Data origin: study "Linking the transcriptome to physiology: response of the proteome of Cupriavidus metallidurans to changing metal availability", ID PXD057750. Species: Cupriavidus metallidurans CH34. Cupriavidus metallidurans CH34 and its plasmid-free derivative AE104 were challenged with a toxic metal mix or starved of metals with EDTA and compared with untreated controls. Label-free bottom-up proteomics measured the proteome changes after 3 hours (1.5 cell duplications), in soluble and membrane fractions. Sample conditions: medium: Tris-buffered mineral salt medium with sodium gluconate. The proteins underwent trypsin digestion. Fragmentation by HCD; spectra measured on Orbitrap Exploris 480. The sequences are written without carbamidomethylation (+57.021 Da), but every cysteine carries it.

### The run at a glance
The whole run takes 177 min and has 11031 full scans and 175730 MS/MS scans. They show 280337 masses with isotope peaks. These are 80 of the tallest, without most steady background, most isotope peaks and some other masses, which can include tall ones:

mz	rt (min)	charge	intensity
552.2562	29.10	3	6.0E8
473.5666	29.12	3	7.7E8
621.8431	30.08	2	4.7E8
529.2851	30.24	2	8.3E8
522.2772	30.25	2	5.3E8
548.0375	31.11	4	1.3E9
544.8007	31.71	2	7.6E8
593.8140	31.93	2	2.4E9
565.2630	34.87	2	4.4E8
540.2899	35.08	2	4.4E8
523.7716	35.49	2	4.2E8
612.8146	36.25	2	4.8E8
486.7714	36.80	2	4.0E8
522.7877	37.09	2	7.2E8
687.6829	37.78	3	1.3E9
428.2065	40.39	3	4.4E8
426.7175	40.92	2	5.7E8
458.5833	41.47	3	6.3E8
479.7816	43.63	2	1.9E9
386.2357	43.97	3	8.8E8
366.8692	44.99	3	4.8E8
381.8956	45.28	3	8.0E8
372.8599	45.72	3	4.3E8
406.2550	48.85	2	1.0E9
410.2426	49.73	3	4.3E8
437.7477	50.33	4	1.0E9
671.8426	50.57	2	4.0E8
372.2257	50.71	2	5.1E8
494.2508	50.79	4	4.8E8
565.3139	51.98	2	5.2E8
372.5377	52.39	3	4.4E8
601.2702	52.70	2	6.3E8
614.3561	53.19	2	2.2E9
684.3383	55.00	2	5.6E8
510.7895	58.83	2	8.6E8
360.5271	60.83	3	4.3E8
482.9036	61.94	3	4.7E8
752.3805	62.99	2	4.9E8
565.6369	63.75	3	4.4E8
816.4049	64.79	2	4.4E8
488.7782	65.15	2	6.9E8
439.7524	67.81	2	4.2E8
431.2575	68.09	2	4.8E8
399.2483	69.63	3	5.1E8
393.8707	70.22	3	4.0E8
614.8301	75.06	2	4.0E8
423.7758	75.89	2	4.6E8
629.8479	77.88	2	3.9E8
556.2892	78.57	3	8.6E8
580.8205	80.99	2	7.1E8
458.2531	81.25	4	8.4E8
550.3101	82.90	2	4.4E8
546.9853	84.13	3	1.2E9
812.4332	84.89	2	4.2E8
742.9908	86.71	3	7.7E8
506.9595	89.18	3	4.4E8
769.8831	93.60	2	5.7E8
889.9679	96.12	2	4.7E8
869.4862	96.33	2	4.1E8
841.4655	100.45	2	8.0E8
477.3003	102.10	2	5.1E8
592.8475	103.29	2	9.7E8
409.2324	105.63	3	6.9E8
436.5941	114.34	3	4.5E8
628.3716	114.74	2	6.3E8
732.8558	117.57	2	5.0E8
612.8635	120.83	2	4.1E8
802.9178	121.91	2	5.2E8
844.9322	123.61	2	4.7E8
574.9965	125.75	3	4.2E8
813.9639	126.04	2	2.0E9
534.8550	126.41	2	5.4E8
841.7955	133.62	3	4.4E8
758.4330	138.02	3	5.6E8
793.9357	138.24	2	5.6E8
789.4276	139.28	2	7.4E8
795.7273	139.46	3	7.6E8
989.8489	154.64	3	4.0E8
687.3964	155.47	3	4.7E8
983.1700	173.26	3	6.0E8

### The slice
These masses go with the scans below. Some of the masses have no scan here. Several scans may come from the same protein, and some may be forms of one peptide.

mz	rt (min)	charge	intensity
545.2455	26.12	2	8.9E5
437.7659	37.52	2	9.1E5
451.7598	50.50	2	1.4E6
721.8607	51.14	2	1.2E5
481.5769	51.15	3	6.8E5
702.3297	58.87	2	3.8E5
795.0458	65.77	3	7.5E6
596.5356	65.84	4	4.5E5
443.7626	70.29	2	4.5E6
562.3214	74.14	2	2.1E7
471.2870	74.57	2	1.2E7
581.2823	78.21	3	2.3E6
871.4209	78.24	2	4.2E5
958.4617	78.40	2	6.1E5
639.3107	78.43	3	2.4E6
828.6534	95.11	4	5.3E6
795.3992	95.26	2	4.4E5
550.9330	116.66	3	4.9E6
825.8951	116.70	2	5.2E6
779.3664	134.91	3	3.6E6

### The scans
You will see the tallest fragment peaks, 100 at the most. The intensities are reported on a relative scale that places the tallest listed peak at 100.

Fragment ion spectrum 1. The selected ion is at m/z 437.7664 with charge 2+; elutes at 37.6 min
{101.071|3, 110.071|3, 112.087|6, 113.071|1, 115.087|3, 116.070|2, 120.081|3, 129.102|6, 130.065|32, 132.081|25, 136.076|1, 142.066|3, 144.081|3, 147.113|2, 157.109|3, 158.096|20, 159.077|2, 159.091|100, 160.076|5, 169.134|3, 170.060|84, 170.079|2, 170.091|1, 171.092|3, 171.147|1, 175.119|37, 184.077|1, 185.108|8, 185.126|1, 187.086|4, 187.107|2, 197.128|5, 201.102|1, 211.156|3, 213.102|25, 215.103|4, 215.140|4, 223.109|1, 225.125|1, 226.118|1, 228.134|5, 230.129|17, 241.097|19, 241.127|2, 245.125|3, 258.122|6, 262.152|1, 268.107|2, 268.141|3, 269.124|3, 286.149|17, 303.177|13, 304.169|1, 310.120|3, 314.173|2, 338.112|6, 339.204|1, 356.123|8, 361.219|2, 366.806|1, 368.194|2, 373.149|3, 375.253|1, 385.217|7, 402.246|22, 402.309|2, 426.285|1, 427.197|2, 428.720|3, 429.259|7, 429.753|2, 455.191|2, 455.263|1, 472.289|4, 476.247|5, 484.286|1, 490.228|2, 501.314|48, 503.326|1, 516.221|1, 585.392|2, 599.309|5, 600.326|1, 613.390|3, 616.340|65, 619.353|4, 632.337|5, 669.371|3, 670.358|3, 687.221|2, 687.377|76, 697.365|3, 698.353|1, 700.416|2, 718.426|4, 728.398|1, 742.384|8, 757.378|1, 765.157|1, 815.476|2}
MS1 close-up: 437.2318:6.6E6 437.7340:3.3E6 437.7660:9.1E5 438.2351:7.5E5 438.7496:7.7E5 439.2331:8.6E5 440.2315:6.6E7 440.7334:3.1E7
Proposed peptides:
1) RVFPLSR - 90%
Annotation:
* 112.09 = immonium R-NH3
* 120.08 = immonium F
* 157.11 = y1-H2O
* 175.12 = y1
* 228.13 = y4-NH3(2+)
* 245.13 = y2-NH3
* 262.15 = y2
* 375.25 = a3
* 455.26 = y4-NH3
* 472.29 = y4
* 619.35 = y5
* 700.42 = b6
* 718.43 = y6

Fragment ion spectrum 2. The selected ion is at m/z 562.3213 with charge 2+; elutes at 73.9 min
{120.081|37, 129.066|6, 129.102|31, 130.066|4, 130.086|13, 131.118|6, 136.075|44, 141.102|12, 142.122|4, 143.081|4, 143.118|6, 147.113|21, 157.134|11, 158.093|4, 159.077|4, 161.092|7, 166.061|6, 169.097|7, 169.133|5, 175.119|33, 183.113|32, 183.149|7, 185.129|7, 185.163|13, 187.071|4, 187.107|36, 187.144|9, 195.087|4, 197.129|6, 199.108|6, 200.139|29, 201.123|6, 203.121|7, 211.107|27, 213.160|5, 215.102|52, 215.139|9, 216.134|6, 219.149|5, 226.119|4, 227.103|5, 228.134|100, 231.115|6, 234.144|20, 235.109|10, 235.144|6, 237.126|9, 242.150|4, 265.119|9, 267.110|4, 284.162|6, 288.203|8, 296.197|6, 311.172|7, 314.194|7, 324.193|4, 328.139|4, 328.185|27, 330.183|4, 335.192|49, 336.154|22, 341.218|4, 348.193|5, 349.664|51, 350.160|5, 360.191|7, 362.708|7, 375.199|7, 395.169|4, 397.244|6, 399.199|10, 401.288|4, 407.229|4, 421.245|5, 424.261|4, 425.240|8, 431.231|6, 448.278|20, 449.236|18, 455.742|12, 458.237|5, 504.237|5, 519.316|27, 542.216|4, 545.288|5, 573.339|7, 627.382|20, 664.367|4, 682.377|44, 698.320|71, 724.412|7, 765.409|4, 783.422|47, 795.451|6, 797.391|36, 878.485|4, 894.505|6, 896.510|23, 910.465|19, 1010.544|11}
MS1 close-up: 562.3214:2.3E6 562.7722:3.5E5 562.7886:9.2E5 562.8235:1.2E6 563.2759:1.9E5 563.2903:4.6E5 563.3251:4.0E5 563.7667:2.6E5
Proposed peptides:
1) LNLTYAITSK - 99%
Annotation:
* 129.10 = y1-H2O
* 130.09 = y1-NH3
* 136.08 = immonium Y
* 147.11 = y1
* 200.14 = a2
* 211.11 = b2-NH3
* 216.13 = y2-H2O
* 228.13 = b2
* 234.14 = y2
* 324.19 = b3-NH3
* 335.19 = y3
* 336.15 = int TYA
* 341.22 = b3
* 348.19 = int YAI
* 425.24 = b4-NH3
* 448.28 = y4
* 449.24 = int LTYA
* 519.32 = y5
* 664.37 = y6-H2O
* 682.38 = y6
* 765.41 = y7-H2O
* 783.42 = y7
* 896.51 = y8
* 1010.54 = y9

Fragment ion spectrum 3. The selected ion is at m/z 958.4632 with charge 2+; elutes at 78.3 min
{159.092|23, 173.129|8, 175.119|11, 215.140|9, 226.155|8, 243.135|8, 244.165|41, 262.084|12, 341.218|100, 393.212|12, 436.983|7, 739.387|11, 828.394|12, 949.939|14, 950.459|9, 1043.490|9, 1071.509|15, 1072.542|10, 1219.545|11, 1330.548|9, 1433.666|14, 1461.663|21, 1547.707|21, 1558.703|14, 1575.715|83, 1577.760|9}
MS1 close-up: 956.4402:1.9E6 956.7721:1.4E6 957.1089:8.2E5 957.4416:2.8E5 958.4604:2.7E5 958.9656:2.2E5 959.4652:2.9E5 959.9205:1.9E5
Proposed peptides:
1) ELWIEREDFNENPPK - 90%
Annotation:
* 159.09 = immonium W
* 215.14 = a2
* 226.16 = y2-H2O
* 243.14 = b2
* 244.17 = y2
* 341.22 = y3
* 828.39 = y7-NH3
* 949.94 = precursor-NH3(2+)
* 1071.51 = b8
* 1433.67 = a11
* 1461.66 = b11
* 1547.71 = a12
* 1558.70 = b12-NH3
* 1575.72 = b12

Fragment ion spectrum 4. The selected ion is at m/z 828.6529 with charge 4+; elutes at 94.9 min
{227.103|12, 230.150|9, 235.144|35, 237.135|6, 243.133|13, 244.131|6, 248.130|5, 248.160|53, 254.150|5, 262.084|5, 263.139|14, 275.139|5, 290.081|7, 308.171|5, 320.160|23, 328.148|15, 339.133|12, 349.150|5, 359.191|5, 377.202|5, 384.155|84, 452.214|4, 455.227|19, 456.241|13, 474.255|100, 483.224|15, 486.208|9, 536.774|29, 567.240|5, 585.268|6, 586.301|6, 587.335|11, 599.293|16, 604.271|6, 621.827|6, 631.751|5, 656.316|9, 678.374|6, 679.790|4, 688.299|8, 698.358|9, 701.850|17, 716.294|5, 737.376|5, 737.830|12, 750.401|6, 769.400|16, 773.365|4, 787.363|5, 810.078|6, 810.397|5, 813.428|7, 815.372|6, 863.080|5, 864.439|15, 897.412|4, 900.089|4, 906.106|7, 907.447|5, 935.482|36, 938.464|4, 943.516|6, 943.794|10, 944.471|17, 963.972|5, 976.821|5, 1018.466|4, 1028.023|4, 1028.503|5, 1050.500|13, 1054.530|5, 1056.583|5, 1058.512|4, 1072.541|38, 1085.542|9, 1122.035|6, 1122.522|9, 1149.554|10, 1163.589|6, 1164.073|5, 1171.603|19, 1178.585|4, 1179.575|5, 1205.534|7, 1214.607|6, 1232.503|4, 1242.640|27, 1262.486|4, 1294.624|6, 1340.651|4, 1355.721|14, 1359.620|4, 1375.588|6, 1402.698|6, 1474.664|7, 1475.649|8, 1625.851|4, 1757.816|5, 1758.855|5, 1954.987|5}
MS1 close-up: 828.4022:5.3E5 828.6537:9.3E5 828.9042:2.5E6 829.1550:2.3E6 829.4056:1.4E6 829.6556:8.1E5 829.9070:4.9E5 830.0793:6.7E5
Proposed peptides:
1) YGYVIECTGVDKDADGNVIAVHANYLPETK - 99%
Annotation:
* 227.10 = int PE
* 230.15 = y2-H2O
* 235.14 = int YV-CO
* 237.14 = int VH
* 243.13 = int IE
* 244.13 = int DK
* 248.16 = y2
* 262.08 = int CT
* 263.14 = int YV
* 290.08 = int EC
* 308.17 = int AVH
* 320.16 = int GYV
* 328.15 = int PET
* 349.15 = int ANY
* 359.19 = y3-H2O
* 377.20 = y3
* 384.16 = b3
* 455.23 = a4
* 456.24 = y4-H2O
* 474.26 = y4
* 483.22 = b4
* 486.21 = int HANY
* 536.77 = y9(2+)
* 586.30 = y10(2+)
* 587.34 = y5
* 621.83 = y11(2+)
* 678.37 = y12(2+)
* 750.40 = y6
* 813.43 = y15(2+)
* 863.08 = y24(3+)
* 864.44 = y7
* 906.11 = y25(3+)
* 935.48 = y8
* 943.79 = y26(3+)
* 963.97 = y18(2+)
* 976.82 = y27(3+)
* 1028.02 = y19(2+)
* 1054.53 = y9-H2O
* 1072.54 = y9
* 1085.54 = y20(2+)
* 1163.59 = y22(2+)
* 1171.60 = y10
* 1242.64 = y11
* 1355.72 = y12
* 1625.85 = y15

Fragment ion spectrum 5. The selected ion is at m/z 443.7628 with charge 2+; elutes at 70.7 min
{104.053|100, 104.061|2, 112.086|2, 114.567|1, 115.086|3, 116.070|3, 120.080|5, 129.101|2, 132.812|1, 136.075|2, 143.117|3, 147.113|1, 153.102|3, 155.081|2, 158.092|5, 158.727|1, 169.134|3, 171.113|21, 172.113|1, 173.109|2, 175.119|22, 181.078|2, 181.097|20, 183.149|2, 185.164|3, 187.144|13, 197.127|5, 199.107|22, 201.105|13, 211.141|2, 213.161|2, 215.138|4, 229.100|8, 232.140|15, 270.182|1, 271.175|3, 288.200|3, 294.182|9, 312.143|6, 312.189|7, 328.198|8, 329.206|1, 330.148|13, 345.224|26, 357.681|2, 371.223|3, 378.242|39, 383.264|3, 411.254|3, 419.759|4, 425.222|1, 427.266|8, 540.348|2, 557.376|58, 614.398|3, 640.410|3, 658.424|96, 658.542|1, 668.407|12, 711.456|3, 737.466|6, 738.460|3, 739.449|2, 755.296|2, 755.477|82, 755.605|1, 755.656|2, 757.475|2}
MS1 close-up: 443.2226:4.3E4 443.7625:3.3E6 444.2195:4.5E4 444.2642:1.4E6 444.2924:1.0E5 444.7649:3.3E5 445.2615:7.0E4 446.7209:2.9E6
Proposed peptides:
1) MPTIVGIR - 99%
Annotation:
* 104.05 = immonium M
* 112.09 = immonium R-NH3
* 143.12 = int GI-CO
* 158.09 = y1-NH3
* 171.11 = int GI
* 175.12 = y1
* 181.10 = int PT-H2O
* 185.16 = int IV-CO
* 187.14 = int TI-CO
* 197.13 = int TI-H2O
* 199.11 = int PT
* 201.11 = a2
* 213.16 = int IV
* 215.14 = int TI
* 229.10 = b2
* 270.18 = int IVG
* 271.18 = y2-NH3
* 288.20 = y2
* 294.18 = int PTI-H2O
* 312.19 = int PTI
* 328.20 = y3-NH3
* 330.15 = b3
* 345.22 = y3
* 378.24 = y7(2+)
* 383.26 = int IVGI
* 425.22 = b4-H2O
* 427.27 = y4-NH3
* 540.35 = y5-NH3
* 557.38 = y5
* 640.41 = y6-H2O
* 658.42 = y6
* 737.47 = y7-H2O
* 755.48 = y7

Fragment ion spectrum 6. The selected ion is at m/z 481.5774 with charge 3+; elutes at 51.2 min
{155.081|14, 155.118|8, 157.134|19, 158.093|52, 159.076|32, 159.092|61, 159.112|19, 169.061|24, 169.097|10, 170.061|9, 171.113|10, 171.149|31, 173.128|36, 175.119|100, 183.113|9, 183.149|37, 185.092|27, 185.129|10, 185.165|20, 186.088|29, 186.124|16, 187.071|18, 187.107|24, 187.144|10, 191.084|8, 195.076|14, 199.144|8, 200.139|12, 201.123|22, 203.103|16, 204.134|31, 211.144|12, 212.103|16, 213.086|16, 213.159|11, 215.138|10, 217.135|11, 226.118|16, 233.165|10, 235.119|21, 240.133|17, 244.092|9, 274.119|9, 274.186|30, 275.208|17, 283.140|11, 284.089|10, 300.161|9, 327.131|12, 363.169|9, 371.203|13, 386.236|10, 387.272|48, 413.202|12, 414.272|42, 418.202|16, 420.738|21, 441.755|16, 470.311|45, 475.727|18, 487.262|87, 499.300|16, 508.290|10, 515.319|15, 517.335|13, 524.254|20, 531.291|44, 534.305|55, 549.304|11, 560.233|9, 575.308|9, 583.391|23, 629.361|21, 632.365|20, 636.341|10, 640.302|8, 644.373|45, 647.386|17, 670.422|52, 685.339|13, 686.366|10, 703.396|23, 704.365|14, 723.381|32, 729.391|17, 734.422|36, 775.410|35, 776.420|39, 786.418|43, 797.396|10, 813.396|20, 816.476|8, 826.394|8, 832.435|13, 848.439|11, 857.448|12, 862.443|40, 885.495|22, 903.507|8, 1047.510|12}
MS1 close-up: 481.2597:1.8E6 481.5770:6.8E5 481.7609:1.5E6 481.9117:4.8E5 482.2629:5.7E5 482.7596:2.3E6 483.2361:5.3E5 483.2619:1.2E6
Proposed peptides:
1) ANPLPHQYEFAR - 85%
Annotation:
* 158.09 = a2
* 169.06 = b2-NH3
* 175.12 = y1
* 186.09 = b2
* 283.14 = b3
* 475.73 = y7(2+)
* 524.25 = y8(2+)
* 813.40 = y6
* 1047.51 = y8

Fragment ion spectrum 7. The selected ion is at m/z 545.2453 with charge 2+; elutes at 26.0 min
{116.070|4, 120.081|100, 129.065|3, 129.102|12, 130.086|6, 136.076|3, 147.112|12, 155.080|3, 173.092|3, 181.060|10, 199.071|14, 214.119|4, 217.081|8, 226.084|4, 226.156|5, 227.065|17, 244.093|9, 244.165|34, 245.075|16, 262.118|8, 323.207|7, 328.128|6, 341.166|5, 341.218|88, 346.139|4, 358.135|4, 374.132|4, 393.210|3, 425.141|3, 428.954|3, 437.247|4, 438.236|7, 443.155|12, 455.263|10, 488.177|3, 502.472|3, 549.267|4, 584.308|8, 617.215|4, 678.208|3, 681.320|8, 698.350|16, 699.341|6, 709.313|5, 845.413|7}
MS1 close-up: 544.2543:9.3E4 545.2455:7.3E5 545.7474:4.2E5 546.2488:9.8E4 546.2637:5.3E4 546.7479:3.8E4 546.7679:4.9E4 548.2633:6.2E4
Compared with scan 3, this peptide measures about 826.44 Da lighter. The peaks in common include that scan's y2 and y3. Shifted by that mass: scan 3's b8 to 245.08 (b2 here).
Proposed peptides:
1) EDFNENPPK - 99%
Annotation:
* 120.08 = immonium F
* 129.10 = y1-H2O
* 130.09 = y1-NH3
* 147.11 = y1
* 217.08 = a2
* 226.08 = int NE-H2O
* 226.16 = y2-H2O
* 227.07 = b2-H2O
* 244.09 = int NE
* 244.17 = y2
* 245.08 = b2
* 262.12 = int FN
* 323.21 = y3-H2O
* 341.17 = y6-NH3(2+)
* 341.22 = y3
* 358.14 = int NEN
* 374.13 = b3-H2O
* 437.25 = y4-H2O
* 438.24 = y4-NH3
* 455.26 = y4
* 488.18 = b4-H2O
* 584.31 = y5
* 617.22 = b5-H2O
* 681.32 = y6-NH3
* 698.35 = y6
* 845.41 = y7

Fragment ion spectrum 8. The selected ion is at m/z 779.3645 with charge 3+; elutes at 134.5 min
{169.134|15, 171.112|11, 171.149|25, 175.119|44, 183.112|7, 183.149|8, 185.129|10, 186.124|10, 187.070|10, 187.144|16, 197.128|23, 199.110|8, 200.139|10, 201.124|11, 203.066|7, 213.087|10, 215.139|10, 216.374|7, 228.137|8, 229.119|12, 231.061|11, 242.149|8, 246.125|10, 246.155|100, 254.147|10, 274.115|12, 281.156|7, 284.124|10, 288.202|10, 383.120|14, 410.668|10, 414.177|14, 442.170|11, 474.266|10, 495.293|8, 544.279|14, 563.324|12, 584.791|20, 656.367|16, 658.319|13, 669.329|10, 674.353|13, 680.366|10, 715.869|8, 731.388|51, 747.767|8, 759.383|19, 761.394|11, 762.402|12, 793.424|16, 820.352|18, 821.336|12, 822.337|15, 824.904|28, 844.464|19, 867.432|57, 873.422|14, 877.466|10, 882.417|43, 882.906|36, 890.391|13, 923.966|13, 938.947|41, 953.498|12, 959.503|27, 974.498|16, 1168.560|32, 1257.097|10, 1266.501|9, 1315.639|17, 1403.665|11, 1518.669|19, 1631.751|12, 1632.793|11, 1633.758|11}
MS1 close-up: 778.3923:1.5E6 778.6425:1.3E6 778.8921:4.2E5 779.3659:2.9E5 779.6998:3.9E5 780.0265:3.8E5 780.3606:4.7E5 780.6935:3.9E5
Proposed peptides:
1) ADSWIDMSTLEGAVRDDLDAR - 99%
Annotation:
* 175.12 = y1
* 187.07 = b2
* 228.14 = int GAV
* 229.12 = y4-NH3(2+)
* 246.16 = y2
* 442.17 = b4-H2O
* 474.27 = y4
* 544.28 = y10(2+)
* 715.87 = y13(2+)
* 759.38 = y14(2+)
* 824.90 = y15(2+)
* 873.42 = y16-H2O(2+)
* 882.42 = y16(2+)
* 938.95 = y17(2+)
* 959.50 = y8
* 1631.75 = y15-NH3
* 1632.79 = b15

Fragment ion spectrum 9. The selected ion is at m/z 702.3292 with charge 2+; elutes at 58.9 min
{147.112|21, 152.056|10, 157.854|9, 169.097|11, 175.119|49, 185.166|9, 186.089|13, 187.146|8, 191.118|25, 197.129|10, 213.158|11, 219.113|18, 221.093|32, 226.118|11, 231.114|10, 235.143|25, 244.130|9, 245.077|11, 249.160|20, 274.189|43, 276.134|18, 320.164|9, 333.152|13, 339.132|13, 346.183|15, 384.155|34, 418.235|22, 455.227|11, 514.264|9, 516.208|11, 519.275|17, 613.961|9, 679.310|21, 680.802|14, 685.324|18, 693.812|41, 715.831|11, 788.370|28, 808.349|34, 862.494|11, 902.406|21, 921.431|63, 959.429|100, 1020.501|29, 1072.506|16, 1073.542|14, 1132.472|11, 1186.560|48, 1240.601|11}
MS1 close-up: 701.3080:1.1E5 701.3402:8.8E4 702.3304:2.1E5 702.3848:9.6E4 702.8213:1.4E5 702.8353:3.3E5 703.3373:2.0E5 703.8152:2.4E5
Proposed peptides:
1) YGYVIECTGVDK - 99%
Annotation:
* 147.11 = y1
* 221.09 = b2
* 244.13 = y2-H2O
* 384.16 = b3
* 418.24 = y4
* 519.28 = y5
* 679.31 = y6
* 693.81 = precursor-NH3(2+)
* 808.35 = y7
* 921.43 = y8
* 1020.50 = y9
* 1240.60 = y11

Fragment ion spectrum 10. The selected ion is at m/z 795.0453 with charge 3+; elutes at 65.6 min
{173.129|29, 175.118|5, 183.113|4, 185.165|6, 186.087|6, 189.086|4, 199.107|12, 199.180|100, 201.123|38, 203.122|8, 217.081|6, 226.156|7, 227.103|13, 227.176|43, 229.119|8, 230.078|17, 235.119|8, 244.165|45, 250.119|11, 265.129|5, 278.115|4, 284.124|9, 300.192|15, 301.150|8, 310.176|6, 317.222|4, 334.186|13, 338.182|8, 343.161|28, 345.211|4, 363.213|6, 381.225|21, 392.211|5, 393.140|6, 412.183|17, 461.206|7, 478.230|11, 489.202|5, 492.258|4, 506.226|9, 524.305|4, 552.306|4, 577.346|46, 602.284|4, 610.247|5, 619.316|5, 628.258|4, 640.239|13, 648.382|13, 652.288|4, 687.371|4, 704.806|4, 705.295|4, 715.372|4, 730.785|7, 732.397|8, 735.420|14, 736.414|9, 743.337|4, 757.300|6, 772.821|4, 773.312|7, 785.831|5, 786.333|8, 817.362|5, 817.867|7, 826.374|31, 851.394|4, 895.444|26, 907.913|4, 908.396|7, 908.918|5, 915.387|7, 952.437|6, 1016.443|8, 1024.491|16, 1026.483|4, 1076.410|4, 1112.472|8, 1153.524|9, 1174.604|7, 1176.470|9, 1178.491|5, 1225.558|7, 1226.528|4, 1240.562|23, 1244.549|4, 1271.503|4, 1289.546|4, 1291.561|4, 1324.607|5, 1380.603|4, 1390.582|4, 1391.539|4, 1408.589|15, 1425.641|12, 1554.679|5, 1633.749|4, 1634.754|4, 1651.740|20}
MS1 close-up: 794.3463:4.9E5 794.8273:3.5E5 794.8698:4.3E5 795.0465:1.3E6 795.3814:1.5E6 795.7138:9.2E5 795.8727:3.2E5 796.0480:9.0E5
Proposed peptides:
1) LILDNYPEGQSEECSAPVHPK - 99%
Annotation:
* 186.09 = int GQ
* 189.09 = int SE-CO
* 199.11 = int PE-CO
* 199.18 = a2
* 217.08 = int SE
* 226.16 = y2-H2O
* 227.10 = int PE
* 227.18 = b2
* 229.12 = int LD
* 230.08 = int DN
* 235.12 = int HP
* 244.17 = y2
* 250.12 = int NY-CO
* 278.12 = int NY
* 284.12 = int PEG
* 334.19 = int PVH
* 343.16 = int LDN
* 363.21 = y3-H2O
* 381.23 = y3
* 393.14 = int DNY
* 412.18 = int PEGQ
* 506.23 = int LDNY
* 552.31 = b5-NH3
* 577.35 = y5
* 628.26 = int PEGQSE
* 648.38 = y6
* 704.81 = y13-NH3(2+)
* 715.37 = b6-NH3
* 732.40 = b6
* 735.42 = y7
* 817.36 = y15-H2O(2+)
* 817.87 = y15-NH3(2+)
* 826.37 = y15(2+)
* 895.44 = y8
* 907.91 = y16(2+)
* 1024.49 = y9
* 1153.52 = y10
* 1240.56 = y11
* 1425.64 = y13
* 1554.68 = y14
* 1633.75 = y15-H2O
* 1634.75 = y15-H2O+i
* 1651.74 = y15
Likely interfering peptide: TVVLCTGDM[Oxidation]GFGSTK [z=2] - b2 201.12, b3 300.19, y7 743.34, y9 915.39, y11 1176.47, y12 1289.55

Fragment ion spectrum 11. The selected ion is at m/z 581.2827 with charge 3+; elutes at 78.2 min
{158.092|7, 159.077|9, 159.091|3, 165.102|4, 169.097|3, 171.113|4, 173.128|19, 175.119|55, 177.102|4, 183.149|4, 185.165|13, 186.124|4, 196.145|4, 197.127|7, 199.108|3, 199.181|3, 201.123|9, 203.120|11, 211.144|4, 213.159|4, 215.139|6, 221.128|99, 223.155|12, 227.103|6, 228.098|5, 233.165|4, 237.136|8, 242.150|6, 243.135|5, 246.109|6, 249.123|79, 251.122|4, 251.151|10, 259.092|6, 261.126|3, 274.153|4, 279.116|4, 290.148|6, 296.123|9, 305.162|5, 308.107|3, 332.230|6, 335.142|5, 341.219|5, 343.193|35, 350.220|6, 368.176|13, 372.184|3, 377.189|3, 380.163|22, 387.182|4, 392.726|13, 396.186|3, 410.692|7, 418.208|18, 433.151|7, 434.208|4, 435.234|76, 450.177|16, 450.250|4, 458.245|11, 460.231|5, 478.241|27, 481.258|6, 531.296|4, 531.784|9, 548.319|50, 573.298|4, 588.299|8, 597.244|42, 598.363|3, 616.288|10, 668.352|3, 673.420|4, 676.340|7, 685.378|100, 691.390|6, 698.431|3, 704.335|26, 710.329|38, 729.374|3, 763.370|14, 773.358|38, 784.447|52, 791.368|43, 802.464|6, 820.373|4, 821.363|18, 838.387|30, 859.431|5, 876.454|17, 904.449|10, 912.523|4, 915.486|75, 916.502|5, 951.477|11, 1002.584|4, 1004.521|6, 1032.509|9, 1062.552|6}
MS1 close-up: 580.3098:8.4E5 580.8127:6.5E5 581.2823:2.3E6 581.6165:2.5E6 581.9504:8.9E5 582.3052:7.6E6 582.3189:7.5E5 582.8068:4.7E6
Proposed peptides:
1) RGYTPESIQLFCDR - 99%
Annotation:
* 158.09 = y1-NH3
* 175.12 = y1
* 290.15 = y2
* 377.19 = b3
* 387.18 = b7-H2O(2+)
* 396.19 = b7(2+)
* 410.69 = y6-H2O(2+)
* 433.15 = y3-NH3
* 450.18 = y3
* 460.23 = b4-H2O
* 478.24 = b4
* 573.30 = b10(2+)
* 597.24 = y4
* 676.34 = a6
* 704.34 = b6
* 710.33 = y5
* 763.37 = a7
* 773.36 = b7-H2O
* 791.37 = b7
* 820.37 = y6-H2O
* 821.36 = y6-NH3
* 838.39 = y6
* 876.45 = a8
* 904.45 = b8
* 951.48 = y7
* 1004.52 = a9
* 1032.51 = b9

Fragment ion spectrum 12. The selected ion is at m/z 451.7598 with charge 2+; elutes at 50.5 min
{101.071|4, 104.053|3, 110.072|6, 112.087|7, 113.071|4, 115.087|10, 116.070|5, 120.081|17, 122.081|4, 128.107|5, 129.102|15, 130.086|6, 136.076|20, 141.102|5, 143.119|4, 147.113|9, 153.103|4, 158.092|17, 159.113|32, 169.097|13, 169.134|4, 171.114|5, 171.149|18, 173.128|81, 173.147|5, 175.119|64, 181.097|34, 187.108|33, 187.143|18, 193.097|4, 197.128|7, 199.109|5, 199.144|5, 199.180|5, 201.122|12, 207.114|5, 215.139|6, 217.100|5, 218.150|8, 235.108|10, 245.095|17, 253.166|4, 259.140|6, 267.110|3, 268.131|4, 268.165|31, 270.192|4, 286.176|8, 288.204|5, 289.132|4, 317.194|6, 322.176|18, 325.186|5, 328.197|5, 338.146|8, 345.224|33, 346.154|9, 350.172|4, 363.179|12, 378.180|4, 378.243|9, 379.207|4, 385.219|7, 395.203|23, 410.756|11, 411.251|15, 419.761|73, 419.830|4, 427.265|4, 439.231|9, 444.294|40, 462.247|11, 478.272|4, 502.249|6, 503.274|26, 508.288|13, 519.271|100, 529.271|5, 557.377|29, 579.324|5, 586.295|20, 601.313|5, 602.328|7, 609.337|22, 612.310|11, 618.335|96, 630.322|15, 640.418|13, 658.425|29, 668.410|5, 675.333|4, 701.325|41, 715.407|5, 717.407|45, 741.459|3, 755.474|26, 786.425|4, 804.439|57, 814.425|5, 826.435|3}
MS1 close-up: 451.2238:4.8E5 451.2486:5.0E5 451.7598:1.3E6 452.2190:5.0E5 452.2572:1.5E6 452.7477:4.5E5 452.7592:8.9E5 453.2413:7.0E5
Relative to scan 5, this peptide measures about 15.99 Da heavier. Shared peaks include scan 5's y1, y2, y3, y5, y6, y7 and y7(2+). Moved by the same mass: that scan's b2 to 245.10.
Proposed peptides:
1) M[Oxidation]PTIVGIR - 99%
Annotation:
* 104.05 = immonium M
* 112.09 = immonium R-NH3
* 158.09 = y1-NH3
* 175.12 = y1
* 181.10 = b2-CH4SO
* 217.10 = a2
* 245.10 = b2
* 270.19 = y2-H2O
* 288.20 = y2
* 328.20 = y3-NH3
* 345.22 = y3
* 378.24 = y7(2+)
* 419.76 = precursor-CH4SO(2+)
* 427.27 = y4-NH3
* 444.29 = y4
* 557.38 = y5
* 640.42 = y6-H2O
* 658.43 = y6
* 755.47 = y7

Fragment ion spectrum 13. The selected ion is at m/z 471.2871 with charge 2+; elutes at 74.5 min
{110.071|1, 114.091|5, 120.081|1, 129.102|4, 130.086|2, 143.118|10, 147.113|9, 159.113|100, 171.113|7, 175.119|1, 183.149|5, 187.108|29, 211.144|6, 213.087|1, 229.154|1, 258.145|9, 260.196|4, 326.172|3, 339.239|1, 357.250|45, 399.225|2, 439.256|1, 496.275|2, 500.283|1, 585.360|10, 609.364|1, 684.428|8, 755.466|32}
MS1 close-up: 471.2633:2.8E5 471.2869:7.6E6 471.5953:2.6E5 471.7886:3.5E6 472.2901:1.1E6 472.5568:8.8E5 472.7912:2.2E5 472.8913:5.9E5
Proposed peptides:
1) SVAVLDPLK - 99%
Annotation:
* 129.10 = y1-H2O
* 130.09 = y1-NH3
* 143.12 = int VA-CO
* 147.11 = y1
* 159.11 = a2
* 171.11 = int VA
* 183.15 = int PL-CO
* 187.11 = b2
* 211.14 = int PL
* 213.09 = int DP
* 258.15 = b3
* 260.20 = y2
* 326.17 = int LDP
* 339.24 = y3-H2O
* 357.25 = y3
* 399.23 = int AVLD
* 439.26 = int LDPL
* 585.36 = y5
* 684.43 = y6
* 755.47 = y7

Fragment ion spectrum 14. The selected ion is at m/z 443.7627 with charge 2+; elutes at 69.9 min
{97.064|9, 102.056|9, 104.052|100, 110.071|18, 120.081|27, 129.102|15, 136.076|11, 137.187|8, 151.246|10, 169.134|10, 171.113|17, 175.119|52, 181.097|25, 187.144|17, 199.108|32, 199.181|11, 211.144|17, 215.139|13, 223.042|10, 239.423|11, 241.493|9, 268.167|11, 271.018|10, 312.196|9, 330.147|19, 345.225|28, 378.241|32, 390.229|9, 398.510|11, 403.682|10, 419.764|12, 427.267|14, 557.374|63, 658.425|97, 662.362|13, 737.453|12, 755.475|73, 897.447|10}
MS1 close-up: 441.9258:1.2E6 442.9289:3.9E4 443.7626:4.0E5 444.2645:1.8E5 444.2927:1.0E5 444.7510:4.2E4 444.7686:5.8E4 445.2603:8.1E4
The same precursor as scan 5. Recurring here: scan 5's b3, y1, y3, y5, y6, y7 and y7(2+).
Proposed peptides:
1) MPTIVGIR - 99%
Annotation:
* 104.05 = immonium M
* 171.11 = int GI
* 175.12 = y1
* 181.10 = int PT-H2O
* 187.14 = int TI-CO
* 199.11 = int PT
* 215.14 = int TI
* 330.15 = b3
* 345.23 = y3
* 378.24 = y7(2+)
* 427.27 = y4-NH3
* 557.37 = y5
* 658.43 = y6
* 755.48 = y7

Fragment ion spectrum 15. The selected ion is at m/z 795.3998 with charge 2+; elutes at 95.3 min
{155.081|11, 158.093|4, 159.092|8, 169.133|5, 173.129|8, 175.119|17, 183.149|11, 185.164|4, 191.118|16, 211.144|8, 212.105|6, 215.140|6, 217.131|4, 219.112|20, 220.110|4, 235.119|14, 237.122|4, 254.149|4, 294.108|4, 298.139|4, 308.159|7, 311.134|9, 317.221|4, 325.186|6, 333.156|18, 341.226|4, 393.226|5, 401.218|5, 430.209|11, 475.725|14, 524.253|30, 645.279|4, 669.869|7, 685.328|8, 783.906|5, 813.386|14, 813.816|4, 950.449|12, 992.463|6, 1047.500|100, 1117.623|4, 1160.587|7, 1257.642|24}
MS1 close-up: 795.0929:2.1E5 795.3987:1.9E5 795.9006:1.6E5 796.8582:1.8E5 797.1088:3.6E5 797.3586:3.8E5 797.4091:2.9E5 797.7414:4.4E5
Relative to scan 6, this peptide measures about 147.07 Da heavier. The peaks in common include scan 6's y1, y6, y7(2+), y8 and y8(2+). Shifted by that mass: scan 6's b2 to 333.16 (b3 here), b3 to 430.21 (b4 here).
Proposed peptides:
1) FANPLPHQYEFAR - 99%
Annotation:
* 158.09 = y1-NH3
* 175.12 = y1
* 183.15 = int PL-CO
* 191.12 = a2
* 211.14 = int PL
* 212.11 = int NP
* 219.11 = b2
* 235.12 = int PH
* 325.19 = int NPL
* 333.16 = b3
* 393.23 = y3
* 430.21 = b4
* 475.73 = y7(2+)
* 524.25 = y8(2+)
* 685.33 = y5
* 813.39 = y6
* 950.45 = y7
* 1047.50 = y8
* 1160.59 = y9
* 1257.64 = y10

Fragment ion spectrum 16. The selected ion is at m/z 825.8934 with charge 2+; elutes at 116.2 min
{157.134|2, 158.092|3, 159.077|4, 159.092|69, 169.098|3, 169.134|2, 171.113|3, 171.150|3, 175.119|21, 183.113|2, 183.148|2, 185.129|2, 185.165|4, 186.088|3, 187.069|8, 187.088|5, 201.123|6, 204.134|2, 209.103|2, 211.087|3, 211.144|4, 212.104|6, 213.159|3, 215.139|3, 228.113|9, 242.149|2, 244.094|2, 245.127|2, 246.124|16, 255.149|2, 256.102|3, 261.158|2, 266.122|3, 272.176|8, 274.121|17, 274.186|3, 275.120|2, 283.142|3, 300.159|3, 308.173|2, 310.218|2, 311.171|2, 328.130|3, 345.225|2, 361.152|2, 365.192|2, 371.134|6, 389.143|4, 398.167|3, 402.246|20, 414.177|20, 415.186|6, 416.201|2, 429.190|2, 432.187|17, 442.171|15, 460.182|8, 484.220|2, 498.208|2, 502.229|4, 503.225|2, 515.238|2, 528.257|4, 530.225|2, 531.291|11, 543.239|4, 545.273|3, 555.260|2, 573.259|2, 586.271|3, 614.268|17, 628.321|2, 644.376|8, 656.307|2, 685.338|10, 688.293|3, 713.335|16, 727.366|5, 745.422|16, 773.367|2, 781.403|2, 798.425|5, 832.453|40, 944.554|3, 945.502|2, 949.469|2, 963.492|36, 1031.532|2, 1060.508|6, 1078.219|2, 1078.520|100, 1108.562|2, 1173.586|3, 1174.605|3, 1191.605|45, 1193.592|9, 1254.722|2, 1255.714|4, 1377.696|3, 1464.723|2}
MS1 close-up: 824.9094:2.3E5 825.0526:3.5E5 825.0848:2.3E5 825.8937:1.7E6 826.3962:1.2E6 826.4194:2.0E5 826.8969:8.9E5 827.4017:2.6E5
Proposed peptides:
1) ADSWIDMSTLEGAVR - 99%
Annotation:
* 158.09 = y1-NH3
* 159.08 = a2
* 159.09 = immonium W
* 171.11 = int AV
* 175.12 = y1
* 187.07 = b2
* 215.14 = int TL
* 246.12 = int SW-CO
* 274.12 = int SW
* 274.19 = y2
* 345.23 = y3
* 371.13 = int DSW-H2O
* 389.14 = int DSW
* 402.25 = y4
* 432.19 = a4
* 442.17 = b4-H2O
* 460.18 = b4
* 502.23 = int DSWI
* 531.29 = y5
* 545.27 = a5
* 555.26 = b5-H2O
* 573.26 = b5
* 644.38 = y6
* 688.29 = b6
* 745.42 = y7
* 832.45 = y8
* 963.49 = y9
* 1060.51 = y10-H2O
* 1078.52 = y10
* 1173.59 = y11-H2O
* 1191.61 = y11
* 1377.70 = y12
* 1464.72 = y13

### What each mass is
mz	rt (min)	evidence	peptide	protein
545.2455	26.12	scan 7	EDFNENPPK	glnS
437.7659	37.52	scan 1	RVFPLSR	glnS
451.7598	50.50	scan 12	M[Oxidation]PTIVGIR	glnS
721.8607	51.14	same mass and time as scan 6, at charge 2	ANPLPHQYEFAR	glnS
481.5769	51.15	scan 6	ANPLPHQYEFAR	glnS
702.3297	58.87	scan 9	YGYVIECTGVDK	glnS
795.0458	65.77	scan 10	LILDNYPEGQSEECSAPVHPK	glnS
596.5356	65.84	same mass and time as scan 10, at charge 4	LILDNYPEGQSEECSAPVHPK	glnS
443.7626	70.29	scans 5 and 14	MPTIVGIR	glnS
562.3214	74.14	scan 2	LNLTYAITSK	glnS
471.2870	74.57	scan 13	SVAVLDPLK	glnS
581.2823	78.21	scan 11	RGYTPESIQLFCDR	glnS
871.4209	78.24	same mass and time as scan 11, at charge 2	RGYTPESIQLFCDR	glnS
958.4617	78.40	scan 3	ELWIEREDFNENPPK	glnS
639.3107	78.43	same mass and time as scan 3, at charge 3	ELWIEREDFNENPPK	glnS
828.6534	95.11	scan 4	YGYVIECTGVDKDADGNVIAVHANYLPETK	glnS
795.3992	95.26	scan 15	FANPLPHQYEFAR	glnS
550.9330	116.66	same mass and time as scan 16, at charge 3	ADSWIDMSTLEGAVR	glnS
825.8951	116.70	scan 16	ADSWIDMSTLEGAVR	glnS
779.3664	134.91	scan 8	ADSWIDMSTLEGAVRDDLDAR	glnS

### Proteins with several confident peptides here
- Scans 1, 2, 3, 4, 5, 6, 7, 8, 9, 10, 11, 12, 13, 14, 15 and 16: 14 peptides of Glutamine--tRNA ligase (glnS, Q1LQ72). These scans cover residues 277-299, 319-326, 328-341, 347-367, 371-400, 407-428 and 443-472 of its 582 residues.